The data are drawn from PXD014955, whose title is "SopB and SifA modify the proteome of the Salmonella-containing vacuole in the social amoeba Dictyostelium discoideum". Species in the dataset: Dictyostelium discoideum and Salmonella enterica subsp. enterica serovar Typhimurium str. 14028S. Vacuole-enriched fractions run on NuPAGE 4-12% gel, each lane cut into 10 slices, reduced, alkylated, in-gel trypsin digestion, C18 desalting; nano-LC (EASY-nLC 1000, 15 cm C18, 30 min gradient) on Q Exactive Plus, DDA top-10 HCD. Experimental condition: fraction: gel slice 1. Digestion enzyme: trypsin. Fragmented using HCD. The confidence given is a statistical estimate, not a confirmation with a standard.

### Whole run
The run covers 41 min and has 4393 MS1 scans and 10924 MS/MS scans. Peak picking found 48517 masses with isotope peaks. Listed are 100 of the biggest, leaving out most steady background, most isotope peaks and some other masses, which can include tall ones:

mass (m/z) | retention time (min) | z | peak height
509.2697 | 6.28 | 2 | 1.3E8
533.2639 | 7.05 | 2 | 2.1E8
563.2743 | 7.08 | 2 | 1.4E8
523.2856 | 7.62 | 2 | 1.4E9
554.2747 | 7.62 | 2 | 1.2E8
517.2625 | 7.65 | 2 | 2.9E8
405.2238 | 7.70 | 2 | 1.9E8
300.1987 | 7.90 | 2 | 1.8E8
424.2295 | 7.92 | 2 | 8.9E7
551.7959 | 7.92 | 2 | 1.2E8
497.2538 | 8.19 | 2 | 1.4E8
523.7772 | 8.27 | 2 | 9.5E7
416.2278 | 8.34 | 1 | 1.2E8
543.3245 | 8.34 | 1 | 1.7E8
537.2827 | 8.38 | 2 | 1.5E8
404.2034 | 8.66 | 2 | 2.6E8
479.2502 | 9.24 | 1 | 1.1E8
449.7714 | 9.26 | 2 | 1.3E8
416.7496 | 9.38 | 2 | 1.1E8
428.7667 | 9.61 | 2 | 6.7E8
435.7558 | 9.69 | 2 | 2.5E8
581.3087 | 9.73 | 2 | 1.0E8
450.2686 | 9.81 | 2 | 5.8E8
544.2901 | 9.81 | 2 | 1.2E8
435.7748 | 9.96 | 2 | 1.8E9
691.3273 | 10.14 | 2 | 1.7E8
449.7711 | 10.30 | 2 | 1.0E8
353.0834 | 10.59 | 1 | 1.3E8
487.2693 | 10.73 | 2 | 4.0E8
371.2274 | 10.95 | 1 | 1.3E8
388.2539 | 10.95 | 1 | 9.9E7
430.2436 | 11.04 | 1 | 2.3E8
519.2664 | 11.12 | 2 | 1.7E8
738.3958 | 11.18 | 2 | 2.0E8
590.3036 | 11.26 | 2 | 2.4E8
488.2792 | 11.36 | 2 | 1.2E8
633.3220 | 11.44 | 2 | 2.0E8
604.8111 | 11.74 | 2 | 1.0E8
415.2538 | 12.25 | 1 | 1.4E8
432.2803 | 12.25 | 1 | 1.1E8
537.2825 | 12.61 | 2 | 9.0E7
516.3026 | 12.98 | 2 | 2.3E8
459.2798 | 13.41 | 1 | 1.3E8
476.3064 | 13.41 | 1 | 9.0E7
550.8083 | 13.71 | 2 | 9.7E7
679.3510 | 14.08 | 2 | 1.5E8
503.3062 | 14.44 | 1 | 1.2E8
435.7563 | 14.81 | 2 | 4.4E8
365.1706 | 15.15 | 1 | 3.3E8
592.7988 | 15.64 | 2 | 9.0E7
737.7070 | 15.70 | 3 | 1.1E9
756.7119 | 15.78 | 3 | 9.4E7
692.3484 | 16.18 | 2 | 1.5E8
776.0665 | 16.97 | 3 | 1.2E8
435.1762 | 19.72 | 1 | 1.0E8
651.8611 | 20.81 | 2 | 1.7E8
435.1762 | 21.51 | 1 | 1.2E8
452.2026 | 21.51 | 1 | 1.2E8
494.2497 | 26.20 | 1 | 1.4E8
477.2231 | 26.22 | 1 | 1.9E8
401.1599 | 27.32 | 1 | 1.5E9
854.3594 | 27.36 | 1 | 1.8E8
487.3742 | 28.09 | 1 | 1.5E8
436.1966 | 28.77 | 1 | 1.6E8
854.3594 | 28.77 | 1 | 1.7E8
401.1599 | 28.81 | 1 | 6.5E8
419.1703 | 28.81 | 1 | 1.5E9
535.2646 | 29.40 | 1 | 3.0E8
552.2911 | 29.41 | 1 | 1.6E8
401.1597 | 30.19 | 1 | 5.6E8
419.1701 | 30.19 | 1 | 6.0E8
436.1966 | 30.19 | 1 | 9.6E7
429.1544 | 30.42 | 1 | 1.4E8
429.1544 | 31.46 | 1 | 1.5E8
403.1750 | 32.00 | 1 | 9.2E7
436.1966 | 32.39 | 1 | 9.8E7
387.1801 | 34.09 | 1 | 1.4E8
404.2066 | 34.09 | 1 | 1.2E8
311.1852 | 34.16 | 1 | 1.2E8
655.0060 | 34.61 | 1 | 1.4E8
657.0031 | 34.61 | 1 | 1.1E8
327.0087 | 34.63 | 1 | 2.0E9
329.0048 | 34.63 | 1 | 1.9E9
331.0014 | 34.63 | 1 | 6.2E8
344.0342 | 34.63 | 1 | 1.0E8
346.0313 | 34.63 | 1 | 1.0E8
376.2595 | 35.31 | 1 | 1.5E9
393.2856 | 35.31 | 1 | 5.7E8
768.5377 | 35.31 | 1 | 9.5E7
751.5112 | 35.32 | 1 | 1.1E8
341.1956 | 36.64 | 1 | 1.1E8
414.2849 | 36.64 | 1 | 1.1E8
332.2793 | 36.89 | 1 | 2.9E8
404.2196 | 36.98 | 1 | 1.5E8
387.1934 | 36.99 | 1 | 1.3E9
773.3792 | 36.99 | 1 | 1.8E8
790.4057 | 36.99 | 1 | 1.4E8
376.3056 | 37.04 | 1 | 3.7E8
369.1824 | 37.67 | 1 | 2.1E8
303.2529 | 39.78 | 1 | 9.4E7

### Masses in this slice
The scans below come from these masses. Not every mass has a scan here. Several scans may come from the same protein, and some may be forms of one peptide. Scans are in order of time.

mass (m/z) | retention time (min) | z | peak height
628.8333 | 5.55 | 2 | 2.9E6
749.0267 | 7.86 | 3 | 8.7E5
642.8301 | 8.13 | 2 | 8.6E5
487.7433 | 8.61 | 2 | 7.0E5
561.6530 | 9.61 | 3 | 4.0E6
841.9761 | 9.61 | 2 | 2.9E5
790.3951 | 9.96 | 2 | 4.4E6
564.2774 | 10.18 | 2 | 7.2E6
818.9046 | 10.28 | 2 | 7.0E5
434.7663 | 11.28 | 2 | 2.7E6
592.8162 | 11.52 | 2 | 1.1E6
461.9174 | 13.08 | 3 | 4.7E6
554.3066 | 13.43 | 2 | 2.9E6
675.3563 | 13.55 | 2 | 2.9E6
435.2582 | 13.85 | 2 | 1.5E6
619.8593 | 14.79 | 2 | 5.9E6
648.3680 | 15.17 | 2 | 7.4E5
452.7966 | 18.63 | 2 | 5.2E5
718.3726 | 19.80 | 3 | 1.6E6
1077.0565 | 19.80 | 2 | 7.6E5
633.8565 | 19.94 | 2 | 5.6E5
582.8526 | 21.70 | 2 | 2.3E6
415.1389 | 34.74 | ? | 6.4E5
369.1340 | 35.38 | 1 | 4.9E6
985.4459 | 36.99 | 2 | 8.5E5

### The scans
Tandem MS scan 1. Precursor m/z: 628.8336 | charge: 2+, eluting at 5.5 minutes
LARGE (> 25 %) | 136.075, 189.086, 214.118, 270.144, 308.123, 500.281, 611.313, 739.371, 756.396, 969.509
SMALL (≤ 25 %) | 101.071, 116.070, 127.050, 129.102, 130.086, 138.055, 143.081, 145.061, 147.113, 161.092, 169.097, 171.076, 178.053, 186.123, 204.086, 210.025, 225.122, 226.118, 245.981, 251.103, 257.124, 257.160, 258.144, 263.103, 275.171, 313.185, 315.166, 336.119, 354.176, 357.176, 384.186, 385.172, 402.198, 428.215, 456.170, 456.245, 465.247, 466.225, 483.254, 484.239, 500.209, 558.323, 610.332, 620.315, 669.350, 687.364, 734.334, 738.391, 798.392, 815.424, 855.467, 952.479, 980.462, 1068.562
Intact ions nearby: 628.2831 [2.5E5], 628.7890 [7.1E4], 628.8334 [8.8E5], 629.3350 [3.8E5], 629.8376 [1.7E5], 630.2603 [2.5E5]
Proposed peptide: STVNVQQPQQK
Confidence in the match: 99%
Labelled peaks: 101.071 [immonium Q], 129.102 [y(1)-18], 130.086 [y(1)-17], 147.113 [y(1)], 161.092 [a(2)], 171.076 [b(2)-18], 186.123 [int VN-28], 189.086 [b(2)], 214.118 [int VN], 226.118 [int QP], 257.124 [int QQ], 257.160 [y(2)-18], 258.144 [y(2)-17], 270.144 [b(3)-18], 275.171 [y(2)], 313.185 [int VNV], 315.166 [int TVN], 354.176 [int QQP], 384.186 [b(4)-18], 385.172 [b(4)-17], 402.198 [b(4)], 483.254 [b(5)-18], 484.239 [b(5)-17], 500.281 [y(4)], 611.313 [b(6)-18], 620.315 [precursor-17^2], 739.371 [b(7)-18], 756.396 [y(6)], 855.467 [y(7)], 952.479 [y(8)-17], 969.509 [y(8)]

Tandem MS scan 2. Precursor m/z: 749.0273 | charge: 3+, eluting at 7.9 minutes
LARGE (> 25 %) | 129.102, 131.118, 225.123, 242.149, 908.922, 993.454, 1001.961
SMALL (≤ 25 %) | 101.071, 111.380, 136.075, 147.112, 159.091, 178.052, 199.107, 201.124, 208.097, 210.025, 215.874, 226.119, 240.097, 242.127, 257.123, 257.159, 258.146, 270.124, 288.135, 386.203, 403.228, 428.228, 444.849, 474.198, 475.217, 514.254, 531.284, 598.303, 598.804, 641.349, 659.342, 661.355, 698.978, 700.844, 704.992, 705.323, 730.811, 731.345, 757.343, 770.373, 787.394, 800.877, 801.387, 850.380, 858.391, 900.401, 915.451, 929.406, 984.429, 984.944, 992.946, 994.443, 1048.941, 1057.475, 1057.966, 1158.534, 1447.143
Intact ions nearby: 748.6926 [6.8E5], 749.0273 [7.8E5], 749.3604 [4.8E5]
Proposed peptide: IQWTDAENKNEQQQQQQK as its M+1 isotope
Confidence in the match: 99%
Labelled peaks: 101.071 [immonium Q], 129.102 [y(1)-18], 147.112 [y(1)], 159.091 [immonium W], 225.123 [b(2)-17], 242.149 [b(2)], 257.123 [int QQ], 257.159 [y(2)-18], 258.146 [y(2)-17], 270.124 [int WT-18], 288.135 [int WT], 386.203 [y(3)-17], 403.228 [y(3)], 428.228 [b(3)], 474.198 [int WTDA], 514.254 [y(4)-17], 531.284 [y(4)], 659.342 [y(5)], 700.844 [y(11)^2], 770.373 [y(6)-17], 787.394 [y(6)], 800.877 [y(13)^2], 858.391 [y(14)^2], 900.401 [y(15)-17^2], 908.922 [y(15)^2], 915.451 [y(7)], 992.946 [y(16)-18^2], 993.454 [y(16)-17^2], 1001.961 [y(16)^2], 1057.475 [y(17)-17^2], 1158.534 [y(9)]

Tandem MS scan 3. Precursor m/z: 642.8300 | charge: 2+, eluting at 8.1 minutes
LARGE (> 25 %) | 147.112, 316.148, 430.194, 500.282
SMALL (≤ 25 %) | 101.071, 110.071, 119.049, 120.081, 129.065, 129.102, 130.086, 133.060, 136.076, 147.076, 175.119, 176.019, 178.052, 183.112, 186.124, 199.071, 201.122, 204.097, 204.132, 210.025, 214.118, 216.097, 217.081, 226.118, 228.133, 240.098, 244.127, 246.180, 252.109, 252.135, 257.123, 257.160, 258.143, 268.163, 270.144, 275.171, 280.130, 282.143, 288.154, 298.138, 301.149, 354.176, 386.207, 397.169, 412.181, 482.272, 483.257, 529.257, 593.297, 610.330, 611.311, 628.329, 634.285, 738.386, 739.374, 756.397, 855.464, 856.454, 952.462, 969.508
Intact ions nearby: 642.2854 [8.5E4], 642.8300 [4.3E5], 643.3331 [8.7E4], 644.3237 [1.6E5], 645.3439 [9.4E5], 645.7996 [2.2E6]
Relative to scan 1, the neutral mass is about 27.99 Da heavier. Shared peaks include scan 1's y(1), y(2), y(4), y(6), y(7) and y(8). Shifted by that mass: that scan's b(2) to 217.081, b(4) to 430.194.
Proposed peptide: [Formyl]-STVNVQQPQQK
Confidence in the match: 85%
Labelled peaks: 101.071 [immonium Q], 129.102 [y(1)-18], 130.086 [y(1)-17], 147.112 [y(1)], 183.112 [int TV-18], 186.124 [int VN-28], 199.071 [b(2)-18], 201.122 [int TV], 214.118 [int VN], 217.081 [b(2)], 226.118 [int QP], 228.133 [int VQ], 257.123 [int QQ], 257.160 [y(2)-18], 258.143 [y(2)-17], 275.171 [y(2)], 288.154 [a(3)], 298.138 [b(3)-18], 316.148 [b(3)], 354.176 [int QQP], 386.207 [y(3)-17], 412.181 [b(4)-18], 430.194 [b(4)], 482.272 [y(4)-18], 483.257 [y(4)-17], 500.282 [y(4)], 529.257 [b(5)], 611.311 [y(5)-17], 739.374 [y(6)-17], 756.397 [y(6)], 855.464 [y(7)], 969.508 [y(8)]

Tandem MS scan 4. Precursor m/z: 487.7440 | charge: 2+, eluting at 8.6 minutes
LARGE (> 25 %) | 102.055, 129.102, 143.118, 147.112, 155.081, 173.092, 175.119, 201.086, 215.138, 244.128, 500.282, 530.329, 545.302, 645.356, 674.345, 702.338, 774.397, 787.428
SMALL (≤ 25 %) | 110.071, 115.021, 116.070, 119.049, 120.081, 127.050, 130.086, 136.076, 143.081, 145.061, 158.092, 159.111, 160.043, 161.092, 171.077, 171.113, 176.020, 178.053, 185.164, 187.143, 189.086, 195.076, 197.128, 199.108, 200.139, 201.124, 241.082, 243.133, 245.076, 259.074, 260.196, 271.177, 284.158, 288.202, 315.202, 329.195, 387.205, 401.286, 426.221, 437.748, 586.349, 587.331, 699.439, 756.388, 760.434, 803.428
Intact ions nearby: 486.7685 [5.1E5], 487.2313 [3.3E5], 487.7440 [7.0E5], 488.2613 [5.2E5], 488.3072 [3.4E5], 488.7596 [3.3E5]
Proposed peptide: AEEDELIR
Confidence in the match: 95%
Labelled peaks: 102.055 [immonium E], 158.092 [y(1)-17], 173.092 [a(2)], 175.119 [y(1)], 201.086 [b(2)], 271.177 [y(2)-17], 288.202 [y(2)], 401.286 [y(3)], 530.329 [y(4)], 645.356 [y(5)], 756.388 [y(6)-18], 774.397 [y(6)]

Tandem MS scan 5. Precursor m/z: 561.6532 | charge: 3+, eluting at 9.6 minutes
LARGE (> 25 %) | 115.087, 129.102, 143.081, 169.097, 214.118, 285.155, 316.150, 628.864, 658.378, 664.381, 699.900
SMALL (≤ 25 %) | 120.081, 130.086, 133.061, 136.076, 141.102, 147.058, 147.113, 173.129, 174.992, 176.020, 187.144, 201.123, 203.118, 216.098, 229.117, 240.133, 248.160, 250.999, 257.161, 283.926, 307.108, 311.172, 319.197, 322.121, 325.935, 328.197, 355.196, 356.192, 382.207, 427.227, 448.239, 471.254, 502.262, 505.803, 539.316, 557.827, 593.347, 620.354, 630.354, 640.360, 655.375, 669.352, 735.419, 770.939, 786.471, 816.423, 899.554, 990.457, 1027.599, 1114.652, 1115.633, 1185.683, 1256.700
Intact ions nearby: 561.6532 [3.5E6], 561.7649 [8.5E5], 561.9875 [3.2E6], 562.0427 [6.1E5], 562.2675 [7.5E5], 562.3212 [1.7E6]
Proposed peptide: AAAAAAAASQIKPIEATK
Confidence in the match: 99%
Labelled peaks: 115.087 [a(2)], 129.102 [y(1)-18], 130.086 [y(1)-17], 143.081 [b(2)], 147.113 [y(1)], 214.118 [b(3)], 216.098 [int SQ], 248.160 [y(2)], 257.161 [a(4)], 285.155 [b(4)], 319.197 [y(3)], 328.197 [a(5)], 356.192 [b(5)], 427.227 [b(6)], 448.239 [y(4)], 557.827 [y(10)^2], 593.347 [y(11)^2], 620.354 [y(12)-17^2], 628.864 [y(12)^2], 640.360 [y(6)-18], 655.375 [y(13)-18^2], 658.378 [y(6)], 664.381 [y(13)^2], 699.900 [y(14)^2], 735.419 [y(15)^2], 770.939 [y(16)^2], 786.471 [y(7)], 899.554 [y(8)], 1114.652 [y(10)], 1185.683 [y(11)]

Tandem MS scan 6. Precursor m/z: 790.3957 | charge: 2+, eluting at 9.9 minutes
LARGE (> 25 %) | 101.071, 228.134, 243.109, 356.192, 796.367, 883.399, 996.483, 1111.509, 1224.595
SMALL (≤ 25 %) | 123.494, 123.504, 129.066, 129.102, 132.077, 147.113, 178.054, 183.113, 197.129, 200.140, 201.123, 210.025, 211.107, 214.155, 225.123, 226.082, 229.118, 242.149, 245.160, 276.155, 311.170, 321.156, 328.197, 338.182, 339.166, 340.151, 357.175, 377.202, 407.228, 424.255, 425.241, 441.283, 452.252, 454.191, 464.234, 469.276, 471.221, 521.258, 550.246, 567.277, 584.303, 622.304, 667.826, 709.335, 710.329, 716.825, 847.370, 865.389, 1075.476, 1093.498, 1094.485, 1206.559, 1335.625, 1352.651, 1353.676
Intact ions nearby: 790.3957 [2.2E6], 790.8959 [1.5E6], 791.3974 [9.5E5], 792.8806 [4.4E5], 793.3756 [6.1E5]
Proposed peptide: INQIDLSSSTGSTEK
Confidence in the match: 99%
Labelled peaks: 101.071 [immonium Q], 129.102 [y(1)-18], 147.113 [y(1)], 183.113 [int LS-18], 200.140 [a(2)], 201.123 [int LS], 211.107 [b(2)-17], 214.155 [int QI-28], 228.134 [b(2)], 229.118 [int ID], 242.149 [int QI], 243.109 [int NQ], 276.155 [y(2)], 328.197 [a(3)], 338.182 [b(3)-18], 339.166 [b(3)-17], 356.192 [b(3)], 357.175 [int QID], 377.202 [y(3)], 441.283 [a(4)], 452.252 [b(4)-17], 464.234 [y(4)], 469.276 [b(4)], 471.221 [int NQID], 521.258 [y(5)], 567.277 [b(5)-17], 584.303 [b(5)], 622.304 [y(6)], 667.826 [y(13)-18^2], 709.335 [y(7)], 796.367 [y(8)], 865.389 [y(9)-18], 883.399 [y(9)], 996.483 [y(10)], 1093.498 [y(11)-18], 1094.485 [y(11)-17], 1111.509 [y(11)], 1224.595 [y(12)], 1335.625 [y(13)-17], 1352.651 [y(13)]

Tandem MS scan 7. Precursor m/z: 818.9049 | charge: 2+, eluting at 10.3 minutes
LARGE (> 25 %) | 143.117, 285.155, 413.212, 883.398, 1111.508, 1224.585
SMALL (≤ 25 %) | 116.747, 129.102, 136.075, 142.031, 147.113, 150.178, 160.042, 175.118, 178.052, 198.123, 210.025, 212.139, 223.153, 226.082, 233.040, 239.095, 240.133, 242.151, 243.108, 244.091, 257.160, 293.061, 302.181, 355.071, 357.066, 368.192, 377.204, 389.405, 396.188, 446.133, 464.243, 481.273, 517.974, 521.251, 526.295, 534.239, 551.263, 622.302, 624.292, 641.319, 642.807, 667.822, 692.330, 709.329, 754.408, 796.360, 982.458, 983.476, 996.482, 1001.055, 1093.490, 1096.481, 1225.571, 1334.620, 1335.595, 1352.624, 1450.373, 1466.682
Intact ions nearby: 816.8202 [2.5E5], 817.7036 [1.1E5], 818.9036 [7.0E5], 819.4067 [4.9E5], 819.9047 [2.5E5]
Against scan 6, this peptide measures about 57.02 Da heavier. Recurring here: that scan's y(5), y(6), y(7), y(8), y(9), y(10), y(11) and y(12). Moved by the same mass: that scan's b(2) to 285.155, b(3) to 413.212, b(4) to 526.295, b(5) to 641.319.
Proposed peptide: [Carbamidomethyl]-INQIDLSSSTGSTEK
Confidence in the match: 85%
Labelled peaks: 129.102 [y(1)-18], 143.117 [a(1)], 147.113 [y(1)], 242.151 [int QI], 243.108 [int NQ], 257.160 [a(2)], 285.155 [b(2)], 377.204 [y(3)], 396.188 [b(3)-17], 413.212 [b(3)], 464.243 [y(4)], 521.251 [y(5)], 526.295 [b(4)], 622.302 [y(6)], 624.292 [b(5)-17], 641.319 [b(5)], 667.822 [y(13)-18^2], 709.329 [y(7)], 754.408 [b(6)], 796.360 [y(8)], 883.398 [y(9)], 996.482 [y(10)], 1093.490 [y(11)-18], 1111.508 [y(11)], 1224.585 [y(12)], 1334.620 [y(13)-18], 1466.682 [y(14)]

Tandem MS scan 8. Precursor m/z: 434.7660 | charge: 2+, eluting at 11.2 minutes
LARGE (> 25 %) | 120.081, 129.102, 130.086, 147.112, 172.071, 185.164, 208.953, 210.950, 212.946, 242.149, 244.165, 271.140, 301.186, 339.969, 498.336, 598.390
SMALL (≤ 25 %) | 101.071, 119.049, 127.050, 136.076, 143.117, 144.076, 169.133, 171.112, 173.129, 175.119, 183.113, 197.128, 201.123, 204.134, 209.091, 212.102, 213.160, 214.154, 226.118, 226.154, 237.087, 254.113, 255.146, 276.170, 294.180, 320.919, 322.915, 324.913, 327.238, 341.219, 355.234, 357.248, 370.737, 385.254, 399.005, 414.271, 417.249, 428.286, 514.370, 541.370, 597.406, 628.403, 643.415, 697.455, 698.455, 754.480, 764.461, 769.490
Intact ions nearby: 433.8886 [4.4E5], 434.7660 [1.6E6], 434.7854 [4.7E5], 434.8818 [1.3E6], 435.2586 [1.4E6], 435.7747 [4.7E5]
Proposed peptide: NGVGIALPK
Confidence in the match: 99%
Labelled peaks: 129.102 [y(1)-18], 130.086 [y(1)-17], 144.076 [a(2)], 147.112 [y(1)], 172.071 [b(2)], 226.154 [y(2)-18], 242.149 [int GIA], 244.165 [y(2)], 254.113 [b(3)-17], 271.140 [b(3)], 341.219 [int VGIA], 355.234 [int GIAL], 357.248 [y(3)], 428.286 [y(4)], 541.370 [y(5)], 598.390 [y(6)], 697.455 [y(7)], 754.480 [y(8)]

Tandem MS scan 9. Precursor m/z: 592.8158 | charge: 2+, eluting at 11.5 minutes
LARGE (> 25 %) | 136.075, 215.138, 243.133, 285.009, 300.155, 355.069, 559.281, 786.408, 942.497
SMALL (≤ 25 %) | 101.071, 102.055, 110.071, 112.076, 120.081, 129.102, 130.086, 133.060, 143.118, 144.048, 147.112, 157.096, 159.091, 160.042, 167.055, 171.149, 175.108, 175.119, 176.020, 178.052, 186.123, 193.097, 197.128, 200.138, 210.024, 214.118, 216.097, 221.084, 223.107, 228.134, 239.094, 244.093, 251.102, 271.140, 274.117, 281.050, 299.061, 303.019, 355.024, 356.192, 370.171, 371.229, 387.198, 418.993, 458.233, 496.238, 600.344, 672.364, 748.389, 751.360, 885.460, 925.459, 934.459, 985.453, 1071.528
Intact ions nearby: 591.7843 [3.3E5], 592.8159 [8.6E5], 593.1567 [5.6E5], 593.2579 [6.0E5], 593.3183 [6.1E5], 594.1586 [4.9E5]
Proposed peptide: LEGVNITAPDR
Confidence in the match: 99%
Labelled peaks: 102.055 [immonium E], 175.119 [y(1)], 215.138 [a(2)], 243.133 [b(2)], 271.140 [y(5)-18^2], 300.155 [b(3)], 370.171 [y(3)-17], 387.198 [y(3)], 458.233 [y(4)], 496.238 [b(5)-17], 559.281 [y(5)], 672.364 [y(6)], 786.408 [y(7)], 942.497 [y(9)]

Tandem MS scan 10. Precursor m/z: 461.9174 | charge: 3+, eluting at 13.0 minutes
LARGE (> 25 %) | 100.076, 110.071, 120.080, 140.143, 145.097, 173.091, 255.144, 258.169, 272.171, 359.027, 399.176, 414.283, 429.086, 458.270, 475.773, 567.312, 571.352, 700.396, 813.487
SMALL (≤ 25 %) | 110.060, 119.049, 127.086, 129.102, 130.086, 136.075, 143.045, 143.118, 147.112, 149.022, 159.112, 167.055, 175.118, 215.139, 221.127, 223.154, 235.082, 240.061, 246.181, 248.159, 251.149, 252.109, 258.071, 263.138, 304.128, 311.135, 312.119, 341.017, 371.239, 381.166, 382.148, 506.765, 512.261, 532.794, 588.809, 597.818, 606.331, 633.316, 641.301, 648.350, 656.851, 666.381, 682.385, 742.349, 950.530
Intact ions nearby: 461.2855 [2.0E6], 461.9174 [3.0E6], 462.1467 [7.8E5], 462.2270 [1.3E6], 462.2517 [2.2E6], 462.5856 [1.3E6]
Proposed peptide: ATFNHLEISVPR
Confidence in the match: 99%
Labelled peaks: 110.071 [immonium H], 120.080 [immonium F], 145.097 [a(2)], 173.091 [b(2)], 175.118 [y(1)], 221.127 [y(4)-17^2], 223.154 [int HL-28], 251.149 [int HL], 252.109 [int NH], 255.144 [y(2)-17], 272.171 [y(2)], 371.239 [y(3)], 399.176 [int FNH], 458.270 [y(4)], 475.773 [y(8)^2], 512.261 [int FNHL], 532.794 [y(9)^2], 571.352 [y(5)], 597.818 [y(10)-17^2], 606.331 [y(10)^2], 656.851 [y(11)^2], 682.385 [y(6)-18], 700.396 [y(6)], 813.487 [y(7)], 950.530 [y(8)]

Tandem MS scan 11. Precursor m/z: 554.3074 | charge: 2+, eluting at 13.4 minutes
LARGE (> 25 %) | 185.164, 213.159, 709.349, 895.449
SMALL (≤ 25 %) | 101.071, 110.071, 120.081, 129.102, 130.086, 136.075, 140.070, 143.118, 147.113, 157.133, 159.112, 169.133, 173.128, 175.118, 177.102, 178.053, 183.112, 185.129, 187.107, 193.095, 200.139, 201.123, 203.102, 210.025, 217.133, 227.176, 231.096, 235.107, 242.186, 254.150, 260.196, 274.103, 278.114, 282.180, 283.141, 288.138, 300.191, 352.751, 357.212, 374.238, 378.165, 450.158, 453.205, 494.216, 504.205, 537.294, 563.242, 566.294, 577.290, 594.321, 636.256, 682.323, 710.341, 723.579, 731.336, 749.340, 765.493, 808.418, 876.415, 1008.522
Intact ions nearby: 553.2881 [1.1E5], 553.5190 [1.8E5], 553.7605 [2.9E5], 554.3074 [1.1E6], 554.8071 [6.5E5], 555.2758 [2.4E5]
Proposed peptide: VLSVDGYNIK
Confidence in the match: 99%
Labelled peaks: 129.102 [y(1)-18], 130.086 [y(1)-17], 136.075 [immonium Y], 147.113 [y(1)], 159.112 [int SV-28], 173.128 [int LS-28], 183.112 [int LS-18], 185.164 [a(2)], 187.107 [int SV], 201.123 [int LS], 213.159 [b(2)], 242.186 [y(2)-18], 260.196 [y(2)], 278.114 [int YN], 282.180 [b(3)-18], 300.191 [b(3)], 357.212 [y(3)-17], 374.238 [y(3)], 450.158 [int DGYN], 577.290 [y(5)-17], 594.321 [y(5)], 709.349 [y(6)], 808.418 [y(7)], 895.449 [y(8)]

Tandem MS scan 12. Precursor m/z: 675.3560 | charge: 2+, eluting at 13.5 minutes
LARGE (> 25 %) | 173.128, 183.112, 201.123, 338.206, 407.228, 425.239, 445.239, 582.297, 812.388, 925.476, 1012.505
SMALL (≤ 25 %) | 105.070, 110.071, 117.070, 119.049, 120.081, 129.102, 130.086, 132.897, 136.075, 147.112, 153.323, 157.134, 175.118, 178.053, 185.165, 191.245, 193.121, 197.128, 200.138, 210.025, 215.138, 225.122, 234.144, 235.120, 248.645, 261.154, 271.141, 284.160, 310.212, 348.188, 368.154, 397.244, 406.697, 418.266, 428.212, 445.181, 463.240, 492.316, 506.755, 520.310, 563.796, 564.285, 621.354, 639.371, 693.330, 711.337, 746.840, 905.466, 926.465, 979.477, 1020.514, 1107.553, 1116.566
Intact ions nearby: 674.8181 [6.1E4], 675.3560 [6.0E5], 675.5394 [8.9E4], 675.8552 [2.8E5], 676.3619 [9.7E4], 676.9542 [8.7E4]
Proposed peptide: [Gln->pyro-Glu]-QLLSITEHPNSK
Confidence in the match: 99%
Labelled peaks: 110.071 [immonium H], 129.102 [y(1)-18], 130.086 [y(1)-17], 147.112 [y(1)], 173.128 [int LS-28], 183.112 [int LS-18], 197.128 [a(2)], 201.123 [int LS], 215.138 [int IT], 225.122 [b(2)], 234.144 [y(2)], 235.120 [int HP], 310.212 [a(3)], 338.206 [b(3)], 348.188 [y(3)], 368.154 [int TEH], 397.244 [a(4)], 406.697 [y(7)^2], 407.228 [b(4)-18], 425.239 [b(4)], 428.212 [y(4)-17], 445.239 [y(4)], 463.240 [y(8)^2], 506.755 [y(9)^2], 520.310 [b(5)-18], 564.285 [y(5)-18], 582.297 [y(5)], 621.354 [b(6)-18], 639.371 [b(6)], 693.330 [y(6)-18], 711.337 [y(6)], 812.388 [y(7)], 905.466 [b(8)], 925.476 [y(8)], 1012.505 [y(9)], 1116.566 [b(10)]

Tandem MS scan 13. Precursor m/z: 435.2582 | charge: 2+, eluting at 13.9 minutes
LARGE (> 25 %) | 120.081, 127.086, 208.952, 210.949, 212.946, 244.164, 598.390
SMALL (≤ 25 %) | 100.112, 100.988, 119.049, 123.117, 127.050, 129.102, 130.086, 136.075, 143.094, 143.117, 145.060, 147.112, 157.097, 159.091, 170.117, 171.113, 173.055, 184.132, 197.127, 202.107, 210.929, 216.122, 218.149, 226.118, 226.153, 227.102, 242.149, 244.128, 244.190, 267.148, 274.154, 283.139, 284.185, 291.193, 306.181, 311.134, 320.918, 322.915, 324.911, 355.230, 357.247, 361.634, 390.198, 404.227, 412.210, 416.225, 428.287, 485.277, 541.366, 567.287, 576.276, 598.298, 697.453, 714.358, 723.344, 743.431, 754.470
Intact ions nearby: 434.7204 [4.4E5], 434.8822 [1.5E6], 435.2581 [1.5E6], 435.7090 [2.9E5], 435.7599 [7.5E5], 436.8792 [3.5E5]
Compared with scan 8, this peptide measures about 0.98 Da heavier. The peaks in common include scan 8's y(1), y(2), y(3), y(4), y(5), y(6), y(7) and y(8). Moved by the same mass: scan 8's b(2) to 173.055.
Proposed peptide: N[Deamidated]GVGIALPK
Confidence in the match: 99%
Labelled peaks: 129.102 [y(1)-18], 130.086 [y(1)-17], 145.060 [a(2)], 147.112 [y(1)], 173.055 [b(2)], 226.153 [y(2)-18], 242.149 [int GIA], 244.128 [a(3)], 244.164 [y(2)], 311.134 [b(4)-18], 355.230 [int GIAL], 357.247 [y(3)], 428.287 [y(4)], 541.366 [y(5)], 598.390 [y(6)], 697.453 [y(7)], 754.470 [y(8)]

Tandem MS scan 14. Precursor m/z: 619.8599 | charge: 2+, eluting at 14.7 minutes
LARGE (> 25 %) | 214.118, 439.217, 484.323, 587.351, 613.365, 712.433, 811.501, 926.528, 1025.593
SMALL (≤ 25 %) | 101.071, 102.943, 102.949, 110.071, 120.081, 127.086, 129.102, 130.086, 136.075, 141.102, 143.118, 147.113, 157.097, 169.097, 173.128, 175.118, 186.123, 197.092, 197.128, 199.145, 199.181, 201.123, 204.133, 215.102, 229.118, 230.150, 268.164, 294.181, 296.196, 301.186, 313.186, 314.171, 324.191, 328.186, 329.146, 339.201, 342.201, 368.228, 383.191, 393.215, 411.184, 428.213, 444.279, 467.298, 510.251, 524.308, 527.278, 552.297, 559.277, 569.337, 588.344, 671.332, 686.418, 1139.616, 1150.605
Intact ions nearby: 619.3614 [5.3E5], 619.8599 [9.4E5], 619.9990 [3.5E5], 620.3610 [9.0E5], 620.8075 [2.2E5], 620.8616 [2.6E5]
Proposed peptide: VNVDVVEPLVR
Confidence in the match: 99%
Labelled peaks: 175.118 [y(1)], 186.123 [a(2)], 197.092 [b(2)-17], 199.145 [int VV], 201.123 [int VE-28], 214.118 [b(2)], 215.102 [int VD], 229.118 [int VE], 313.186 [b(3)], 314.171 [int VDV], 328.186 [int VVE], 329.146 [int NVD], 411.184 [b(4)-17], 428.213 [b(4)], 467.298 [y(4)-17], 484.323 [y(4)], 510.251 [b(5)-17], 527.278 [b(5)], 613.365 [y(5)], 712.433 [y(6)], 811.501 [y(7)], 926.528 [y(8)], 1025.593 [y(9)]

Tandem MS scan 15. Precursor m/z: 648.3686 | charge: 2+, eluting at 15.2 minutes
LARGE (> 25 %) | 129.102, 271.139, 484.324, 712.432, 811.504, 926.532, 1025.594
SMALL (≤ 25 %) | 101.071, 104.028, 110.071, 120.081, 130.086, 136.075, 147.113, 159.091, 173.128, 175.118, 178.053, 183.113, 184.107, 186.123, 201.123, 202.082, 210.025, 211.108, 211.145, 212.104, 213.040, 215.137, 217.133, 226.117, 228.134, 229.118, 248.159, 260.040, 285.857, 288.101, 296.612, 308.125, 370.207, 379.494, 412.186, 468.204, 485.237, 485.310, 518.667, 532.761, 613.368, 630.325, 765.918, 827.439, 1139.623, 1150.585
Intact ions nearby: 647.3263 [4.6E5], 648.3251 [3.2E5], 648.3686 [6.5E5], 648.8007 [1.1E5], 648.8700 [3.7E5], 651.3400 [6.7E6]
Against scan 14, this peptide measures about 57.02 Da heavier. Recurring here: that scan's y(1), y(4), y(5), y(6), y(7), y(8) and y(9). Shifted by that mass: that scan's b(2) to 271.139, b(3) to 370.207, b(4) to 485.237.
Proposed peptide: [Carbamidomethyl]-VNVDVVEPLVR
Confidence in the match: 70%
Labelled peaks: 129.102 [a(1)], 175.118 [y(1)], 201.123 [int VE-28], 211.108 [int VE-18], 211.145 [int PL], 229.118 [int VE], 271.139 [b(2)], 370.207 [b(3)], 468.204 [b(4)-17], 484.324 [y(4)], 485.237 [b(4)], 613.368 [y(5)], 712.432 [y(6)], 811.504 [y(7)], 926.532 [y(8)], 1025.594 [y(9)]

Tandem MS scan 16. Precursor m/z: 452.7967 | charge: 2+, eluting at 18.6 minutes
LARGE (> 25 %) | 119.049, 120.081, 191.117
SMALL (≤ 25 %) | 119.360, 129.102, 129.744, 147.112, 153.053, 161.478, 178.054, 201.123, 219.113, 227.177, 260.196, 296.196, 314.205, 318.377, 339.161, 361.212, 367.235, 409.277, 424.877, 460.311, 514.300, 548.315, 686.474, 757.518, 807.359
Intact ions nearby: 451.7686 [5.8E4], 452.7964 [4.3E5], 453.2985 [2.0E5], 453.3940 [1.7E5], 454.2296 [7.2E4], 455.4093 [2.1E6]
Proposed peptide: FALLSIIK
Confidence in the match: 80%
Labelled peaks: 120.081 [immonium F], 129.102 [y(1)-18], 147.112 [y(1)], 191.117 [a(2)], 201.123 [int LS], 219.113 [b(2)], 227.177 [int LL], 260.196 [y(2)], 296.196 [int LLS-18], 314.205 [int LLS], 460.311 [y(4)], 514.300 [b(5)-18], 686.474 [y(6)], 757.518 [y(7)]

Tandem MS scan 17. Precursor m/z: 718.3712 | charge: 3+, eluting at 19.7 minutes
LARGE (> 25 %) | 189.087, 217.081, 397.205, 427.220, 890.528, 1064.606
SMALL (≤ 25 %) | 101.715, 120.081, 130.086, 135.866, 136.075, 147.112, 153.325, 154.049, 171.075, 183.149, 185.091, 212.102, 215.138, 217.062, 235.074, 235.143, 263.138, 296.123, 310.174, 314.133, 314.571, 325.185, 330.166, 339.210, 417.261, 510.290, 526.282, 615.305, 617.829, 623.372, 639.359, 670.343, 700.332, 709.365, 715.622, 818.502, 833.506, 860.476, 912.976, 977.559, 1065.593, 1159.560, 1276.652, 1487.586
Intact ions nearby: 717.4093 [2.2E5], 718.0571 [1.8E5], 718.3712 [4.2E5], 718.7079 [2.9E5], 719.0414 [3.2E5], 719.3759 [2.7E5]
Proposed peptide: SELPSELVSM[Oxidation]SSGPLLLSYK
Confidence in the match: 99%
Labelled peaks: 130.086 [y(1)-17], 136.075 [immonium Y], 147.112 [y(1)], 185.091 [int PS], 189.087 [a(2)], 217.062 [int SM[Oxidation]-18], 217.081 [b(2)], 235.074 [int SM[Oxidation]], 296.123 [int PSE-18], 310.174 [y(2)], 314.133 [int PSE], 330.166 [b(3)], 397.205 [y(3)], 417.261 [y(7)^2], 427.220 [b(4)], 510.290 [y(4)], 526.282 [int PSELV], 623.372 [y(5)], 833.506 [y(7)], 890.528 [y(8)], 977.559 [y(9)], 1064.606 [y(10)]

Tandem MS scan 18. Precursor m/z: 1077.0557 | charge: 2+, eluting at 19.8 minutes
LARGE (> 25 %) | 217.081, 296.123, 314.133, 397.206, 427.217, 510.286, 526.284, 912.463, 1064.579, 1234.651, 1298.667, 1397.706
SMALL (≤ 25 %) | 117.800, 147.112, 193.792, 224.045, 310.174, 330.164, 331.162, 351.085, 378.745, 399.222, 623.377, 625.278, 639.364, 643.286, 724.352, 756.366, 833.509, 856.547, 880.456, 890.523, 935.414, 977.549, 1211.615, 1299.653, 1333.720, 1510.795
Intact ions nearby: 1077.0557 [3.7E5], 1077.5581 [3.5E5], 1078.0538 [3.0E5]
Same neutral mass as scan 17, in a different charge state and at about the same time. Shared peaks include scan 17's y(1), y(2), y(3), y(4), y(5), y(7), y(8) and y(9).
Proposed peptide: SELPSELVSM[Oxidation]SSGPLLLSYK
Confidence in the match: 99%
Labelled peaks: 147.112 [y(1)], 217.081 [b(2)], 296.123 [int PSE-18], 310.174 [y(2)], 314.133 [int PSE], 330.164 [b(3)], 397.206 [y(3)], 399.222 [a(4)], 427.217 [b(4)], 510.286 [y(4)], 526.284 [int PSELV], 623.377 [y(5)], 625.278 [b(6)-18], 643.286 [b(6)], 756.366 [b(7)], 833.509 [y(7)], 890.523 [y(8)], 912.463 [y(17)^2], 977.549 [y(9)], 1064.579 [y(10)], 1211.615 [y(11)], 1234.651 [y(12)-64], 1298.667 [y(12)], 1333.720 [y(13)-64], 1397.706 [y(13)], 1510.795 [y(14)]

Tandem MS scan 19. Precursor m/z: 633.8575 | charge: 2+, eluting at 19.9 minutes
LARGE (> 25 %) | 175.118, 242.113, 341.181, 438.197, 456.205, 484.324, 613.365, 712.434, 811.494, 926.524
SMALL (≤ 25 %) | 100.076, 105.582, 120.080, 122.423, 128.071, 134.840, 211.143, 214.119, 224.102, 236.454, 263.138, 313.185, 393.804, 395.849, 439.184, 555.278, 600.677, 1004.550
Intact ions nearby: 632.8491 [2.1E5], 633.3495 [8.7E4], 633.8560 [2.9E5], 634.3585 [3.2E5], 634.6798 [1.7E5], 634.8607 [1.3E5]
Against scan 14, the neutral mass is about 28.00 Da heavier. Recurring here: that scan's y(1), y(4), y(5), y(6), y(7) and y(8). Shifted by that mass: scan 14's b(2) to 242.113, b(3) to 341.181, b(4) to 456.205, b(5) to 555.278.
Proposed peptide: [Formyl]-VNVDVVEPLVR
Confidence in the match: 90%
Labelled peaks: 100.076 [a(1)], 128.071 [b(1)], 175.118 [y(1)], 211.143 [int PL], 214.119 [a(2)], 224.102 [b(2)-18], 242.113 [b(2)], 313.185 [a(3)], 341.181 [b(3)], 438.197 [b(4)-18], 439.184 [b(4)-17], 456.205 [b(4)], 484.324 [y(4)], 555.278 [b(5)], 613.365 [y(5)], 712.434 [y(6)], 811.494 [y(7)], 926.524 [y(8)]

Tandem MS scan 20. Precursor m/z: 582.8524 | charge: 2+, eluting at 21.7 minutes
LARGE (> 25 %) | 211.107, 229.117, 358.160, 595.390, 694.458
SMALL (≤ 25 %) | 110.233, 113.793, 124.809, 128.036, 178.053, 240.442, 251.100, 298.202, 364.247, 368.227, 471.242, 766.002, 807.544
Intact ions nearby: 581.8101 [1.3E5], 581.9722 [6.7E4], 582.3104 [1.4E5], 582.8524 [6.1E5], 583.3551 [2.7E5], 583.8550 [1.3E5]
Proposed peptide: [Acetyl]-SVEIVPLPLR
Confidence in the match: 90%
Labelled peaks: 211.107 [b(2)-18], 229.117 [b(2)], 298.202 [y(5)^2], 358.160 [b(3)], 368.227 [y(3)-17], 471.242 [b(4)], 595.390 [y(5)], 694.458 [y(6)], 807.544 [y(7)]

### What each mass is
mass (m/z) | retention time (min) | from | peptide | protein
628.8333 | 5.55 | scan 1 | STVNVQQPQQK | Uncharacterized protein (Q55FF2)
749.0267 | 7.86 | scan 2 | IQWTDAENKNEQQQQQQK as its M+1 isotope | Uncharacterized protein (Q55FF2)
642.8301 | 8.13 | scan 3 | [Formyl]-STVNVQQPQQK | Uncharacterized protein (Q55FF2)
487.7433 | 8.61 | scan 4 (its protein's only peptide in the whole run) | AEEDELIR | sptA (rests on one peptide)
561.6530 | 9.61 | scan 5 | AAAAAAAASQIKPIEATK | Uncharacterized protein (Q55FF2)
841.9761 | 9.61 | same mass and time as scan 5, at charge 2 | AAAAAAAASQIKPIEATK | Uncharacterized protein (Q55FF2)
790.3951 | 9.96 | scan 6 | INQIDLSSSTGSTEK | Uncharacterized protein (Q55FF2)
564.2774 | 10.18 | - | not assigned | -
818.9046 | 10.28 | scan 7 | [Carbamidomethyl]-INQIDLSSSTGSTEK | Uncharacterized protein (Q55FF2)
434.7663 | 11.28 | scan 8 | NGVGIALPK | Uncharacterized protein (Q55FF2)
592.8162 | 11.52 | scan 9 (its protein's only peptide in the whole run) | LEGVNITAPDR | nad7 (rests on one peptide)
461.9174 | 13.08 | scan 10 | ATFNHLEISVPR | Uncharacterized protein (Q55FF2)
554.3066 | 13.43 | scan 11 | VLSVDGYNIK | Uncharacterized protein (Q55FF2)
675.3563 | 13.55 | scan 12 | [Gln->pyro-Glu]-QLLSITEHPNSK | Uncharacterized protein (Q55FF2)
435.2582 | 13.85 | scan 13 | N[Deamidated]GVGIALPK | Uncharacterized protein (Q55FF2)
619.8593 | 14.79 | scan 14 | VNVDVVEPLVR | Uncharacterized protein (Q55FF2)
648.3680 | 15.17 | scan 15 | [Carbamidomethyl]-VNVDVVEPLVR (uncertain) | Uncharacterized protein (Q55FF2), if the peptide is right
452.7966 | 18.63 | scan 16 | FALLSIIK (uncertain) | DDB_G0286707, if the peptide is right
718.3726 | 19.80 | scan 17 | SELPSELVSM[Oxidation]SSGPLLLSYK | Uncharacterized protein (Q55FF2)
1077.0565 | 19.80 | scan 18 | SELPSELVSM[Oxidation]SSGPLLLSYK | Uncharacterized protein (Q55FF2)
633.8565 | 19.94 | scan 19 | [Formyl]-VNVDVVEPLVR | Uncharacterized protein (Q55FF2)
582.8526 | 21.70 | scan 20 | [Acetyl]-SVEIVPLPLR | DDB_G0286707
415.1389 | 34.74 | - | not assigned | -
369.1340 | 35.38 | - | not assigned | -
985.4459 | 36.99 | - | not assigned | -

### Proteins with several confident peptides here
- Scans 1, 2, 3, 5, 6, 7, 8, 10, 11, 12, 13, 14, 17, 18 and 19: 10 peptides of Uncharacterized protein (DDB_G0268140, Q55FF2). These scans cover residues 35-45, 75-86, 221-241, 243-253, 288-320, 323-340, 384-393 and 489-508 of its 775 residues. Scan 15 may belong here too.